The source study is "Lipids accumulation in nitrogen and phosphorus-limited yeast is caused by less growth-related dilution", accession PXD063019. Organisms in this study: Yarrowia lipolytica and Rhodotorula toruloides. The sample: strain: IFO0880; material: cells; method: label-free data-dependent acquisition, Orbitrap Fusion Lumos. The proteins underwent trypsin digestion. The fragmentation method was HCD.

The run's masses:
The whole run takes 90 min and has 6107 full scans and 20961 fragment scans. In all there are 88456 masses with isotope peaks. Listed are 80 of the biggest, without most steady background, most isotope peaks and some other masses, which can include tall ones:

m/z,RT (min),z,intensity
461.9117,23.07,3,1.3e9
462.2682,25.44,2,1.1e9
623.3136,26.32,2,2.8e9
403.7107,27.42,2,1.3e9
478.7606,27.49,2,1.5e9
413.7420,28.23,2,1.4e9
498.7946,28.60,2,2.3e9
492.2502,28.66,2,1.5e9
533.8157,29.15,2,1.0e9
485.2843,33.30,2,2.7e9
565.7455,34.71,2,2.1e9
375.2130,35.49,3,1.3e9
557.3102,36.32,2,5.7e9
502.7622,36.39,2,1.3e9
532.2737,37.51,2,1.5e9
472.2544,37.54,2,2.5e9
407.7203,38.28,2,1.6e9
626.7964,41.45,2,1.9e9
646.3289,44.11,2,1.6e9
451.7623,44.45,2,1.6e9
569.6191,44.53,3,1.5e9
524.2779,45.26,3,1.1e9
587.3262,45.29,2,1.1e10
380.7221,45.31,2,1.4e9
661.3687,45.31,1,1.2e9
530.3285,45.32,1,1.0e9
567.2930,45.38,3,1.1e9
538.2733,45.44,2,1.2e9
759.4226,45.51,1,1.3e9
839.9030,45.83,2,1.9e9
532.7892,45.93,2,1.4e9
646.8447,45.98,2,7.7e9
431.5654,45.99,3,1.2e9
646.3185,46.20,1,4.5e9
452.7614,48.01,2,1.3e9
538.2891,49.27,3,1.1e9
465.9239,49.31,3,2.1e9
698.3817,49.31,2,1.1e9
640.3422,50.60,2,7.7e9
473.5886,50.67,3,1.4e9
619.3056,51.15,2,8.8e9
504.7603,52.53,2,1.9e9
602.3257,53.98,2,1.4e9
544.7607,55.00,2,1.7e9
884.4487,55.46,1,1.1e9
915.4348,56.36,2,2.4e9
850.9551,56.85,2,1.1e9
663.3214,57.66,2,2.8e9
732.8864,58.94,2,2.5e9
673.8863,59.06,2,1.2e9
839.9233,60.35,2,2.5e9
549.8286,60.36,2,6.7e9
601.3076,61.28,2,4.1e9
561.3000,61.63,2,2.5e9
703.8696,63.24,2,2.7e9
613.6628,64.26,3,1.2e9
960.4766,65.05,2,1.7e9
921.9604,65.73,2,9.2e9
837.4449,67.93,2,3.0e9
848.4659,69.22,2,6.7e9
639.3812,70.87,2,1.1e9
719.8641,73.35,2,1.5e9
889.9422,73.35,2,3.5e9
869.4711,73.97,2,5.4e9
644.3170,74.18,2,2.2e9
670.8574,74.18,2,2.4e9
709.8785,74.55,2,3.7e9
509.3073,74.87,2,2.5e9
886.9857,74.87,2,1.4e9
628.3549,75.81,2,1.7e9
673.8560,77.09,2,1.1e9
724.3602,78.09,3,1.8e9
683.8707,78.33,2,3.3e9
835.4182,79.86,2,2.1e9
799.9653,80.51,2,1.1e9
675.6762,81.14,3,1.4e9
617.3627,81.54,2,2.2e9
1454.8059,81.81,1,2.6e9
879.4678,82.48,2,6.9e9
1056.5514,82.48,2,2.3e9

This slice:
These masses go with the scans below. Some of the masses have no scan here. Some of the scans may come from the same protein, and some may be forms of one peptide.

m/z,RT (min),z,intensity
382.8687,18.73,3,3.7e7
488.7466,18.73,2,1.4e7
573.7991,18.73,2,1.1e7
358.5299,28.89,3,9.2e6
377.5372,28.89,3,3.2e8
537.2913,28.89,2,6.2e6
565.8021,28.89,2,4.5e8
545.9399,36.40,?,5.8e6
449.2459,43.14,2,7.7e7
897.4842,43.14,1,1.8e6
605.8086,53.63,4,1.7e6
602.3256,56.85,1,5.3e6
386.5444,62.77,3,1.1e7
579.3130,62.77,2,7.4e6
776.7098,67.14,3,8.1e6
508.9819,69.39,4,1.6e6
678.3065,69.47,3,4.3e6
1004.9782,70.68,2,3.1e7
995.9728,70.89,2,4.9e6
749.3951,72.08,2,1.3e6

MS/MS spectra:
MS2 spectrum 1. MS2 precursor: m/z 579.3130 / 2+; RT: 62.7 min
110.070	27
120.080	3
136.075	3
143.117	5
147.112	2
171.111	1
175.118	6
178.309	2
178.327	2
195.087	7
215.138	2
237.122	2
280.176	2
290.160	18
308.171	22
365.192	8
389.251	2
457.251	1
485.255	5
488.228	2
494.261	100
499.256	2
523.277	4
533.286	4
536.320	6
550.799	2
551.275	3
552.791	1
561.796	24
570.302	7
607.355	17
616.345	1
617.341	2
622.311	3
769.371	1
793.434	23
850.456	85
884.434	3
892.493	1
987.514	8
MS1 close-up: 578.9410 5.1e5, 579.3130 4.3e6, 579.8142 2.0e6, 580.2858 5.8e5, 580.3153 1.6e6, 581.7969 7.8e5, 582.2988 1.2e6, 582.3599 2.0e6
Peak identities: 110.070 immonium H, 120.080 immonium F, 143.117 a2, 171.111 b2, 175.118 y1, 195.087 internal HG, 215.138 internal TL, 280.176 a3, 290.160 b3-H2O, 308.171 b3, 365.192 b4, 389.251 y3, 485.255 y8-H2O^2, 494.261 y8^2, 523.277 a5, 536.320 y4, 550.799 y9^2, 551.275 b5, 570.302 precursor-H2O^2, 607.355 y5, 622.311 b6, 769.371 b7, 793.434 y6, 850.456 y7, 987.514 y8
Top candidate: GLHGWAFTLR
ID confidence: 75%
Competing matches: GLHGWAFTIR (25%)

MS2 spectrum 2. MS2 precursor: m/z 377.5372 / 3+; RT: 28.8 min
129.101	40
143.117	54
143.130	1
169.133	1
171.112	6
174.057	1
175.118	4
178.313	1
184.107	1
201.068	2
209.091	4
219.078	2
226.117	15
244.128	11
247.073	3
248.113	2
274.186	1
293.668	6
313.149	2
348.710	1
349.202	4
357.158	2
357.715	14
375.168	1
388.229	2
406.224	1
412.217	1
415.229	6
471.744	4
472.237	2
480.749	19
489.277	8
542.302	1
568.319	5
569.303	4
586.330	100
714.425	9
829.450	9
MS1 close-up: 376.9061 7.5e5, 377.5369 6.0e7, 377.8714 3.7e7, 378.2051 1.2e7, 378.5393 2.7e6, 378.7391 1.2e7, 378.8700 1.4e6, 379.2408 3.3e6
Peak identities: 143.117 a2, 171.112 b2, 175.118 y1, 219.078 internal MD-CO, 244.128 internal DK, 247.073 internal MD, 274.186 y2, 293.668 y5^2, 313.149 internal PTN, 348.710 y6-H2O^2, 349.202 y6-NH3^2, 357.715 y6^2, 375.168 internal MDK, 388.229 y3, 406.224 y7-H2O^2, 412.217 internal PTNV, 415.229 y7^2, 471.744 y8-H2O^2, 472.237 y8-NH3^2, 480.749 y8^2, 489.277 y4, 568.319 y5-H2O, 569.303 y5-NH3, 586.330 y5, 714.425 y6, 829.450 y7
Top candidate: GLMDKPTNVR
ID confidence: 99%

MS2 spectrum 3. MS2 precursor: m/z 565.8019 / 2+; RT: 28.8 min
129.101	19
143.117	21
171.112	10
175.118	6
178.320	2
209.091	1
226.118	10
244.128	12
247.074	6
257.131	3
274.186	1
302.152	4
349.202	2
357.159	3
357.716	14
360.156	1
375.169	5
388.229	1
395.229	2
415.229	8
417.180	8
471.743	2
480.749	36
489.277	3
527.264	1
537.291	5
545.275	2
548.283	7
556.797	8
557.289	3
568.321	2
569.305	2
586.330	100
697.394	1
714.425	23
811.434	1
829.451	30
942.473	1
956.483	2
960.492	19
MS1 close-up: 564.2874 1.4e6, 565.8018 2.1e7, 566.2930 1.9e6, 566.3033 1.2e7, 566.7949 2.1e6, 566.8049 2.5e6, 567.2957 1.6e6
The same neutral mass as scan 2, in a different charge state and at about the same time. The peaks in common include scan 2's y3, y4, y5, y6, y6^2, y7, y7^2 and y8^2.
Peak identities: 143.117 a2, 171.112 b2, 175.118 y1, 244.128 internal DK, 247.074 internal MD, 274.186 y2, 302.152 b3, 349.202 y6-NH3^2, 357.716 y6^2, 360.156 internal LMD, 375.169 internal MDK, 388.229 y3, 415.229 y7^2, 417.180 b4, 471.743 y8-H2O^2, 480.749 y8^2, 489.277 y4, 527.264 b5-H2O, 537.291 y9^2, 545.275 b5, 556.797 precursor-H2O^2, 557.289 precursor-NH3^2, 568.321 y5-H2O, 569.305 y5-NH3, 586.330 y5, 697.394 y6-NH3, 714.425 y6, 811.434 y7-H2O, 829.451 y7, 942.473 y8-H2O, 956.483 b9, 960.492 y8
Top candidate: GLMDKPTNVR
ID confidence: 99%

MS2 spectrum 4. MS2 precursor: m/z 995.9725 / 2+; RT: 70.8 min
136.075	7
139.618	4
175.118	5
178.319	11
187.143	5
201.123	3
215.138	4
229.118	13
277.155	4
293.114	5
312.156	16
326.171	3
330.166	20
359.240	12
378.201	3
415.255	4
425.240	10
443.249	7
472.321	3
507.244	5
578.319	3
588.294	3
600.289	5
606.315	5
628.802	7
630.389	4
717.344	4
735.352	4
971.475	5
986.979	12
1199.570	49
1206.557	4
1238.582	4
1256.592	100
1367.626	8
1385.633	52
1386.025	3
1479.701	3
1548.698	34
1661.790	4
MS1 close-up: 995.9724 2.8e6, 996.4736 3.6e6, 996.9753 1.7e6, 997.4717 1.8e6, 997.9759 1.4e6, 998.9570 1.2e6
Peak identities: 136.075 immonium Y, 175.118 y1, 187.143 internal TL-CO, 201.123 a2, 215.138 internal TL, 229.118 b2, 277.155 internal LY, 293.114 internal YE, 312.156 b3-H2O, 330.166 b3, 359.240 y3, 378.201 internal TLY, 415.255 a4, 425.240 b4-H2O, 443.249 b4, 472.321 y4, 507.244 internal ETLY, 578.319 a5, 600.289 y11^2, 606.315 b5, 628.802 y12^2, 630.389 y6, 717.344 b6-H2O, 735.352 b6, 971.475 y9, 1199.570 y11, 1238.582 y12-H2O, 1256.592 y12, 1367.626 y13-H2O, 1385.633 y13, 1548.698 y14, 1661.790 y15
Top candidate: VETLYEGPMD(-18.01)DESAIAIR
ID confidence: 30%
Competing matches: VETLYEGPMDD(-18.01)ESAIAIR (30%); VETLYEGPMDDE(-18.01)SAIAIR (25%)

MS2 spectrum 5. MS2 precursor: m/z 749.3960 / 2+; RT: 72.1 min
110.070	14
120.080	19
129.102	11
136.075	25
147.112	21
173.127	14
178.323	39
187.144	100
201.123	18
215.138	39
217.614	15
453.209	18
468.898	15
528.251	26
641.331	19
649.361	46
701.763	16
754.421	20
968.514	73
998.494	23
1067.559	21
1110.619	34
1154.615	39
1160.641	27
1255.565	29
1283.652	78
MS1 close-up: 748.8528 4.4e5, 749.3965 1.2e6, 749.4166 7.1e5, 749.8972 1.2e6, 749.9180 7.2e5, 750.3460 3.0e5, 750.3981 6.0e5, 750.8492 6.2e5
Peak identities: 129.102 y1-H2O, 136.075 immonium Y, 147.112 y1, 173.127 internal IS-CO, 187.144 a2, 201.123 internal IS, 215.138 b2, 528.251 y4, 641.331 y5, 754.421 y6, 968.514 y8, 1067.559 y9, 1154.615 y10, 1283.652 y11
Top candidate: TIESVN(+0.98)VIISMYK
ID confidence: 95%

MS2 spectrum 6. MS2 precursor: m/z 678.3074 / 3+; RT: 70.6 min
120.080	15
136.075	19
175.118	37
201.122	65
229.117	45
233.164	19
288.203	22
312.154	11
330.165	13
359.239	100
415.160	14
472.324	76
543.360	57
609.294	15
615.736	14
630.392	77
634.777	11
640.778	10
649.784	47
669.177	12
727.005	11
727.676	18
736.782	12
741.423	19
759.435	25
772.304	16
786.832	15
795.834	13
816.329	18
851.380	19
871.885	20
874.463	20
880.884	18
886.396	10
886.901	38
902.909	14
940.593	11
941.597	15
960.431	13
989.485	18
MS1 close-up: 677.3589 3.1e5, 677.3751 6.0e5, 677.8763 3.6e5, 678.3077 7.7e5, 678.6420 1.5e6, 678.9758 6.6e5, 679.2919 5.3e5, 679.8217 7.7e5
Peak identities: 136.075 immonium Y, 175.118 y1, 201.122 a2, 229.117 b2, 288.203 y2, 312.154 b3-H2O, 330.165 b3, 359.239 y3, 472.324 y4, 543.360 y5, 609.294 y11^2, 630.392 y6, 741.423 y7-H2O, 759.435 y7, 786.832 y14-H2O^2, 795.834 y14^2, 816.329 b7, 874.463 y8, 902.909 y16^2, 989.485 y9
Top candidate: VETLYEGPMDDESAIAIR with an aluminium ion in place of three protons (+23.958 Da) (unlocalised)
ID confidence: 90%

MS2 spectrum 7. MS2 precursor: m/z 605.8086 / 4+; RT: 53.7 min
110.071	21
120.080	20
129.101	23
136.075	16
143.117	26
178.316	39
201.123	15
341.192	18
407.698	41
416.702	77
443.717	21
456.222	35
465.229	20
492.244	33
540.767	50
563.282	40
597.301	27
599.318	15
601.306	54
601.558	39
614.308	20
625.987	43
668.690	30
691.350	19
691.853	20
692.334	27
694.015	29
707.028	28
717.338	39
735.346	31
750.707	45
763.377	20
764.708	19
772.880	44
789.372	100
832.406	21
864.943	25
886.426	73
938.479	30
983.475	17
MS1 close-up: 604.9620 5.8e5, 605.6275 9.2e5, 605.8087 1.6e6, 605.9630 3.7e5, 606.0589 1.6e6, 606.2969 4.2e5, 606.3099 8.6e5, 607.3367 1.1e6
Peak identities: 110.071 immonium H, 129.101 y1-H2O, 143.117 a2, 341.192 y3, 456.222 y4, 563.282 y20^4, 597.301 y11^2, 601.306 precursor-H2O^4, 601.558 precursor-NH3^4, 614.308 b11^2, 625.987 y17^3, 668.690 y18^3, 694.015 b19^3, 707.028 y19^3, 750.707 y20^3, 763.377 y7, 772.880 b14^2, 864.943 b16^2, 938.479 y17^2
Top candidate: GLMDKPTNVRN(+0.98)MSVIAHVDHGK
ID confidence: 65%
Competing matches: GLMDKPTN(+0.98)VRNMSVIAHVDHGK (20%); something unlisted (15%)

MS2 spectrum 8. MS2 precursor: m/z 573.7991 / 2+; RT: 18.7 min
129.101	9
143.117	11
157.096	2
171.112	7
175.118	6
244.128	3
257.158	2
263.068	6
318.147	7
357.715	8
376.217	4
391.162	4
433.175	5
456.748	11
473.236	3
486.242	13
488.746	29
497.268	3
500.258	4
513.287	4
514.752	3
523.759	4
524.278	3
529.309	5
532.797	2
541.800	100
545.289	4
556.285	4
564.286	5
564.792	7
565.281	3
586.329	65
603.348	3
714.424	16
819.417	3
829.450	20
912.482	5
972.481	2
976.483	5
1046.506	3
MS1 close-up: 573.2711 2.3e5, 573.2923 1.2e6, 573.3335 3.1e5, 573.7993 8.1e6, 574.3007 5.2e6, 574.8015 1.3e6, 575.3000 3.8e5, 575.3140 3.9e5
Compared with scan 2, this peptide measures about 15.99 Da heavier. Shared peaks include scan 2's b2, y1, y5, y6, y6^2 and y7. Moved by the same mass, divided by the ion's charge: scan 2's y8^2 to 488.746.
Peak identities: 143.117 a2, 171.112 b2, 175.118 y1, 244.128 internal DK, 257.158 y2-NH3, 263.068 internal M(+15.99)D, 318.147 b3, 357.715 y6^2, 391.162 internal M(+15.99)DK, 433.175 b4, 456.748 y8-CH4SO^2, 488.746 y8^2, 497.268 b5-CH4SO, 513.287 y9-CH4SO^2, 541.800 precursor-CH4SO^2, 545.289 y9^2, 564.792 precursor-H2O^2, 565.281 precursor-NH3^2, 586.329 y5, 714.424 y6, 829.450 y7, 912.482 y8-CH4SO, 972.481 b9, 976.483 y8
Top candidate: GLM(+15.99)DKPTNVR
ID confidence: 99%

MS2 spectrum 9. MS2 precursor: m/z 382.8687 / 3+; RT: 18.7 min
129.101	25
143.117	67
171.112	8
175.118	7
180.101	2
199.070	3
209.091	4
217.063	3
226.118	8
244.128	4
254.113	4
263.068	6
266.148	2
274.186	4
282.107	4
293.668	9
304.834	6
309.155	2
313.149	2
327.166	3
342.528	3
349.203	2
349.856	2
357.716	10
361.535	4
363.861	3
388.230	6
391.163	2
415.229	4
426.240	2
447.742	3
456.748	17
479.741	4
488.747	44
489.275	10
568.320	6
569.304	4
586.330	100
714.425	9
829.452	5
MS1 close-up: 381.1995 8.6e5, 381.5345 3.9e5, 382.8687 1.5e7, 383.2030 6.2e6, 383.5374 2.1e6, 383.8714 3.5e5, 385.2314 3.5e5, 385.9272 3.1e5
The same neutral mass as scan 8, at another charge and at about the same time. Recurring here: that scan's b2, y1, y5, y6, y6^2, y7 and y8^2.
Peak identities: 143.117 a2, 171.112 b2, 175.118 y1, 244.128 internal DK, 263.068 internal M(+15.99)D, 274.186 y2, 293.668 y5^2, 313.149 internal PTN, 349.203 y6-NH3^2, 357.716 y6^2, 361.535 precursor-CH4SO^3, 363.861 y9^3, 388.230 y3, 391.163 internal M(+15.99)DK, 415.229 y7^2, 456.748 y8-CH4SO^2, 479.741 y8-H2O^2, 488.747 y8^2, 489.275 y4, 568.320 y5-H2O, 569.304 y5-NH3, 586.330 y5, 714.425 y6, 829.452 y7
Top candidate: GLM(+15.99)DKPTNVR
ID confidence: 99%

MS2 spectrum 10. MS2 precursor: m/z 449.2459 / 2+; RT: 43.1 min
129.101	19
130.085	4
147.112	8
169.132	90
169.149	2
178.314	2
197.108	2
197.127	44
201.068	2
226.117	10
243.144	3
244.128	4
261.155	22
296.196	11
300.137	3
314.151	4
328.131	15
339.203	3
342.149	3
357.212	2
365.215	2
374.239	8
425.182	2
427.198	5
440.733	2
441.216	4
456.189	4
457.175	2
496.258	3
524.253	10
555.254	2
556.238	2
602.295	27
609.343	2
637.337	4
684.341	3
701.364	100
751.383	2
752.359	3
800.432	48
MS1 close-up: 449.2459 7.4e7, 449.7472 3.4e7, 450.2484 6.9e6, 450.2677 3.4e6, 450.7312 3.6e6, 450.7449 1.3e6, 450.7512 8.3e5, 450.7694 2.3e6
Peak identities: 129.101 y1-H2O, 130.085 y1-NH3, 147.112 y1, 169.132 a2, 197.127 b2, 243.144 y2-H2O, 244.128 y2-NH3, 261.155 y2, 296.196 b3, 300.137 internal VC(+125.05)-CO, 314.151 internal C(+125.05)I-CO, 328.131 internal VC(+125.05), 342.149 internal C(+125.05)I, 357.212 y3-NH3, 374.239 y3, 427.198 internal VVC(+125.05), 440.733 precursor-NH3^2, 441.216 internal VC(+125.05)I, 456.189 internal C(+125.05)IN, 496.258 a4, 524.253 b4, 555.254 internal VC(+125.05)IN, 602.295 y4, 609.343 a5, 637.337 b5, 684.341 y5-NH3, 701.364 y5, 751.383 b6, 800.432 y6
Top candidate: PVVC(+125.05)INK
ID confidence: 95%
Competing matches: PVC(+125.05)VINK (5%)

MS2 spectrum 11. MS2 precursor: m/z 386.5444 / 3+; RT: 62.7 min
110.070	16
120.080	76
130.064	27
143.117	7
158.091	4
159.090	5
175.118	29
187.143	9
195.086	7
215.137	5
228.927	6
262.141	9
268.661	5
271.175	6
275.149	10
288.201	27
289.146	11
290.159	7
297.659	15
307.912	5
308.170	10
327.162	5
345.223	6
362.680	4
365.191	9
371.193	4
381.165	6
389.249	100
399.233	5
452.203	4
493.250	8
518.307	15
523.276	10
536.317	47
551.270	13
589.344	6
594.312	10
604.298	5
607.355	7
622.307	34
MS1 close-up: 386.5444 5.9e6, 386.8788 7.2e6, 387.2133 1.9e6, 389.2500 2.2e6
Peak identities: 110.070 immonium H, 120.080 immonium F, 143.117 a2, 158.091 y1-NH3, 159.090 immonium W, 175.118 y1, 187.143 internal TL-CO, 195.086 internal HG, 215.137 internal TL, 268.661 y4^2, 271.175 y2-NH3, 288.201 y2, 290.159 b3-H2O, 308.170 b3, 365.191 b4, 381.165 internal HGW, 389.249 y3, 452.203 internal HGWA, 518.307 y4-H2O, 523.276 a5, 536.317 y4, 551.270 b5, 589.344 y5-H2O, 594.312 a6, 604.298 b6-H2O, 607.355 y5, 622.307 b6
Top candidate: GLHGWAFTLR
ID confidence: 75%
Competing matches: GLHGWAFTIR (25%)

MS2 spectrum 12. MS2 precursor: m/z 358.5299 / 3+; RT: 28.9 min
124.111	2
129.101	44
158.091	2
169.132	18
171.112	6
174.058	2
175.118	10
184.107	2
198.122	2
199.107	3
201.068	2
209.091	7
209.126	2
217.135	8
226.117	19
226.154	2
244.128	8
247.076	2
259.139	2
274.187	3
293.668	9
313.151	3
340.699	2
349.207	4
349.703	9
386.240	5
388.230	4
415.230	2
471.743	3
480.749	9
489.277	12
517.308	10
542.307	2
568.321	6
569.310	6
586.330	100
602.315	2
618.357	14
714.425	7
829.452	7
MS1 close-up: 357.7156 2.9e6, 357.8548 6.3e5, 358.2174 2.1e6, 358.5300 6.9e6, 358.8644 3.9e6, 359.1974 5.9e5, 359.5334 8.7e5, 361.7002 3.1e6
Relative to scan 3, the neutral mass is about 57.02 Da lighter. The two peak together, so the shorter may have broken off the longer in the ion source. The peaks in common include scan 3's y2, y3, y4, y5, y6, y7, y7^2 and y8^2.
Peak identities: 158.091 y1-NH3, 171.112 internal PT-CO, 175.118 y1, 199.107 internal PT, 217.135 a2, 226.154 internal KP, 244.128 internal DK, 247.076 internal MD, 274.187 y2, 293.668 y5^2, 313.151 internal PTN, 349.207 y6-NH3^2, 388.230 y3, 415.230 y7^2, 471.743 y8-H2O^2, 480.749 y8^2, 489.277 y4, 568.321 y5-H2O, 586.330 y5, 714.425 y6, 829.452 y7
Top candidate: LMDKPTNVR
ID confidence: 99%

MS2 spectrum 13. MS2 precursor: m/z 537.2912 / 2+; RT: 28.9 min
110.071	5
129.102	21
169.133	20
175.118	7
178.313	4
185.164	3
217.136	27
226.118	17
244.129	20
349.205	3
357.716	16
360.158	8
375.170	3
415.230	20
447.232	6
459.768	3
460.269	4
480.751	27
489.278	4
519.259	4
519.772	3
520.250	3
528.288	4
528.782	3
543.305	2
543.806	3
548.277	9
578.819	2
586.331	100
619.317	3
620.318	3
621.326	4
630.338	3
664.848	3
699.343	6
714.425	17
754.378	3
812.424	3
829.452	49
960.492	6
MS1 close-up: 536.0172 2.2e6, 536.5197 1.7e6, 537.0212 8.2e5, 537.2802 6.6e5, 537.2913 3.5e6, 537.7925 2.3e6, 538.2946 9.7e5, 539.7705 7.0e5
Same neutral mass as scan 12, in a different charge state and at about the same time. Shared peaks include that scan's y1, y4, y5, y6, y7, y7^2 and y8^2.
Peak identities: 175.118 y1, 217.136 a2, 244.129 internal DK, 349.205 y6-NH3^2, 357.716 y6^2, 360.158 b3, 375.170 internal MDK, 415.230 y7^2, 480.751 y8^2, 489.278 y4, 528.288 precursor-H2O^2, 528.782 precursor-NH3^2, 586.331 y5, 714.425 y6, 812.424 y7-NH3, 829.452 y7, 960.492 y8
Top candidate: LMDKPTNVR
ID confidence: 99%

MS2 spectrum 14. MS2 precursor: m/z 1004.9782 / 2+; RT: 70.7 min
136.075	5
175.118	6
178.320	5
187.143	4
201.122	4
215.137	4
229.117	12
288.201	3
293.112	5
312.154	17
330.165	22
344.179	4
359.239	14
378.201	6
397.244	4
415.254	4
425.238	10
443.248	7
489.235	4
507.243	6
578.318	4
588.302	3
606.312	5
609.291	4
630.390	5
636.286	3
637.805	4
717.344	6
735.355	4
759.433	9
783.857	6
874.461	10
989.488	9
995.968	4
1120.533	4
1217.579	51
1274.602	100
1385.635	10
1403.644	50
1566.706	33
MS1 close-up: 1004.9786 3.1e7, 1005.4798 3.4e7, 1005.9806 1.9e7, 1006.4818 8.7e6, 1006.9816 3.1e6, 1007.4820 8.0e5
Against scan 6, this peptide measures about 23.96 Da lighter. Recurring here: that scan's y1, y2, y3, y6, y7, y8, y9 and y11^2. Shifted by that mass, divided by the ion's charge: that scan's y14^2 to 783.857.
Peak identities: 136.075 immonium Y, 175.118 y1, 187.143 internal TL-CO, 201.122 a2, 215.137 internal TL, 229.117 b2, 288.201 y2, 293.112 internal YE, 312.154 b3-H2O, 330.165 b3, 344.179 internal ETL, 359.239 y3, 378.201 internal TLY, 415.254 a4, 425.238 b4-H2O, 443.248 b4, 507.243 internal ETLY, 578.318 a5, 588.302 b5-H2O, 606.312 b5, 609.291 y11^2, 630.390 y6, 637.805 y12^2, 717.344 b6-H2O, 735.355 b6, 759.433 y7, 783.857 y14^2, 874.461 y8, 989.488 y9, 995.968 precursor-H2O^2, 1120.533 y10, 1217.579 y11, 1274.602 y12, 1385.635 y13-H2O, 1403.644 y13, 1566.706 y14
Top candidate: VETLYEGPMDDESAIAIR
ID confidence: 99%

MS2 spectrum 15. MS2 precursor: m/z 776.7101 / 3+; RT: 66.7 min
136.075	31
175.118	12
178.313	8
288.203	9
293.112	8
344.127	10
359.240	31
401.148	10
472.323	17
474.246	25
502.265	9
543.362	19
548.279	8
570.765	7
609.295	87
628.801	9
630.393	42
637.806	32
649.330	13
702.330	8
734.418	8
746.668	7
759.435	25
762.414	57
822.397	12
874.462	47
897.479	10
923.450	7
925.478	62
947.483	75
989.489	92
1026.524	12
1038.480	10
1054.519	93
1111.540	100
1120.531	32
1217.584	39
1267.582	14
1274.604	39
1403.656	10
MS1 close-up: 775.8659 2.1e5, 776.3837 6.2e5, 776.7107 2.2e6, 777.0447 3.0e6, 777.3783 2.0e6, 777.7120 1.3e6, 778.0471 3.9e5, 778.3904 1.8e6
Relative to scan 14, this peptide measures about 319.17 Da heavier. The peaks in common include scan 14's y8, y9, y10, y11, y11^2, y12, y12^2 and y13. Shifted by that mass: that scan's b2 to 548.279 (b4 here), b3 to 649.330 (b5 here), b4 to 762.414 (b6 here), b5 to 925.478 (b7 here), b6 to 1054.519 (b8 here).
Peak identities: 136.075 immonium Y, 175.118 y1, 288.203 y2, 293.112 internal YE, 344.127 internal PMD, 359.240 y3, 401.148 internal GPMD, 472.323 y4, 543.362 y5, 548.279 b4, 609.295 y11^2, 628.801 y12-H2O^2, 630.393 y6, 637.806 y12^2, 649.330 b5, 702.330 y13^2, 734.418 a6, 759.435 y7, 762.414 b6, 874.462 y8, 897.479 a7, 925.478 b7, 989.489 y9, 1026.524 a8, 1054.519 b8, 1111.540 b9, 1120.531 y10, 1217.584 y11, 1274.604 y12, 1403.656 y13
Top candidate: YRVETLYEGPMDDESAIAIR
ID confidence: 99%

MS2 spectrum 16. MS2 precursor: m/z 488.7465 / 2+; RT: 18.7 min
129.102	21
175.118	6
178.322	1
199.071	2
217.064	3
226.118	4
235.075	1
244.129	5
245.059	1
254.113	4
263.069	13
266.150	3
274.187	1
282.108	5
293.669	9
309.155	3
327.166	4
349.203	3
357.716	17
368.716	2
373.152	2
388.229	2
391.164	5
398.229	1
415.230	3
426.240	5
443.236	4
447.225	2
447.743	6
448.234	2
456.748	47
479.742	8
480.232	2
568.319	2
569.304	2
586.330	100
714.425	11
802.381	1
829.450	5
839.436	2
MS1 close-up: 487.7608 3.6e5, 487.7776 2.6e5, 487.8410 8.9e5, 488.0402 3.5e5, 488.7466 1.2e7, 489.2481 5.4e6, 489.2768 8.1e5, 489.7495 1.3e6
Relative to scan 8, the neutral mass is about 170.11 Da lighter. The two peak together, so the shorter may have broken off the longer in the ion source. The peaks in common include scan 8's y1, y5, y6, y6^2 and y7. Shifted by that mass: scan 8's b4 to 263.069 (b2 here), b9 to 802.381 (b7 here).
Peak identities: 175.118 y1, 199.071 b2-CH4SO, 235.075 a2, 244.129 internal DK, 245.059 b2-H2O, 263.069 b2, 274.187 y2, 293.669 y5^2, 327.166 b3-CH4SO, 349.203 y6-NH3^2, 357.716 y6^2, 373.152 b3-H2O, 388.229 y3, 391.164 b3, 415.230 y7^2, 456.748 precursor-CH4SO^2, 479.742 precursor-H2O^2, 480.232 precursor-NH3^2, 568.319 y5-H2O, 569.304 y5-NH3, 586.330 y5, 714.425 y6, 802.381 b7, 829.450 y7
Top candidate: M(+15.99)DKPTNVR
ID confidence: 99%

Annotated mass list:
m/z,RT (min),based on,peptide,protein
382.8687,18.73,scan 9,GLM(+15.99)DKPTNVR,Elongation factor 2 (A0A2T0AAN7)
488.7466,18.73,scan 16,M(+15.99)DKPTNVR,Elongation factor 2 (A0A2T0AAN7)
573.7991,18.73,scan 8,GLM(+15.99)DKPTNVR,Elongation factor 2 (A0A2T0AAN7)
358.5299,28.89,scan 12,LMDKPTNVR,Elongation factor 2 (A0A2T0AAN7)
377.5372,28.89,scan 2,GLMDKPTNVR,Elongation factor 2 (A0A2T0AAN7)
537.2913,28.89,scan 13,LMDKPTNVR,Elongation factor 2 (A0A2T0AAN7)
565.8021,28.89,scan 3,GLMDKPTNVR,Elongation factor 2 (A0A2T0AAN7)
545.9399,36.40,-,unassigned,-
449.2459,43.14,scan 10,PVVC(+125.05)INK,Elongation factor 2 (A0A2T0AAN7)
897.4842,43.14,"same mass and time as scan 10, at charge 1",PVVC(+125.05)INK,Elongation factor 2 (A0A2T0AAN7)
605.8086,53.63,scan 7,GLMDKPTNVRN(+0.98)MSVIAHVDHGK (site uncertain),Elongation factor 2 (A0A2T0AAN7)
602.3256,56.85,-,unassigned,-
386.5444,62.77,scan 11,GLHGWAFTLR (I or L uncertain),Elongation factor 2 (A0A2T0AAN7)
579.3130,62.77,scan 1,GLHGWAFTLR (I or L uncertain),Elongation factor 2 (A0A2T0AAN7)
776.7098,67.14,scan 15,YRVETLYEGPMDDESAIAIR,Elongation factor 2 (A0A2T0AAN7)
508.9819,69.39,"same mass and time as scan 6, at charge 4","VETLYEGPMDDESAIAIR plus an aluminium ion in place of three protons (+23.958 Da), site not determined",Elongation factor 2 (A0A2T0AAN7)
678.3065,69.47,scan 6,VETLYEGPMDDESAIAIR with an aluminium ion in place of three protons (+23.958 Da); the site is not settled,Elongation factor 2 (A0A2T0AAN7)
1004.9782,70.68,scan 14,VETLYEGPMDDESAIAIR,Elongation factor 2 (A0A2T0AAN7)
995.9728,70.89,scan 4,VETLYEGPMD(-18.01)DESAIAIR (site uncertain),Elongation factor 2 (A0A2T0AAN7)
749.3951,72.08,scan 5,TIESVN(+0.98)VIISMYK,Elongation factor 2 (A0A2T0AAN7)

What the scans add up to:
- Scans 1, 2, 3, 4, 5, 6, 7, 8, 9, 10, 11, 12, 13, 14, 15 and 16: 9 peptides of Elongation factor 2 (AAT19DRAFT_14093, A0A2T0AAN7). These scans cover residues 55-76, 197-203, 225-237, 258-267 and 395-414 of its 886 residues.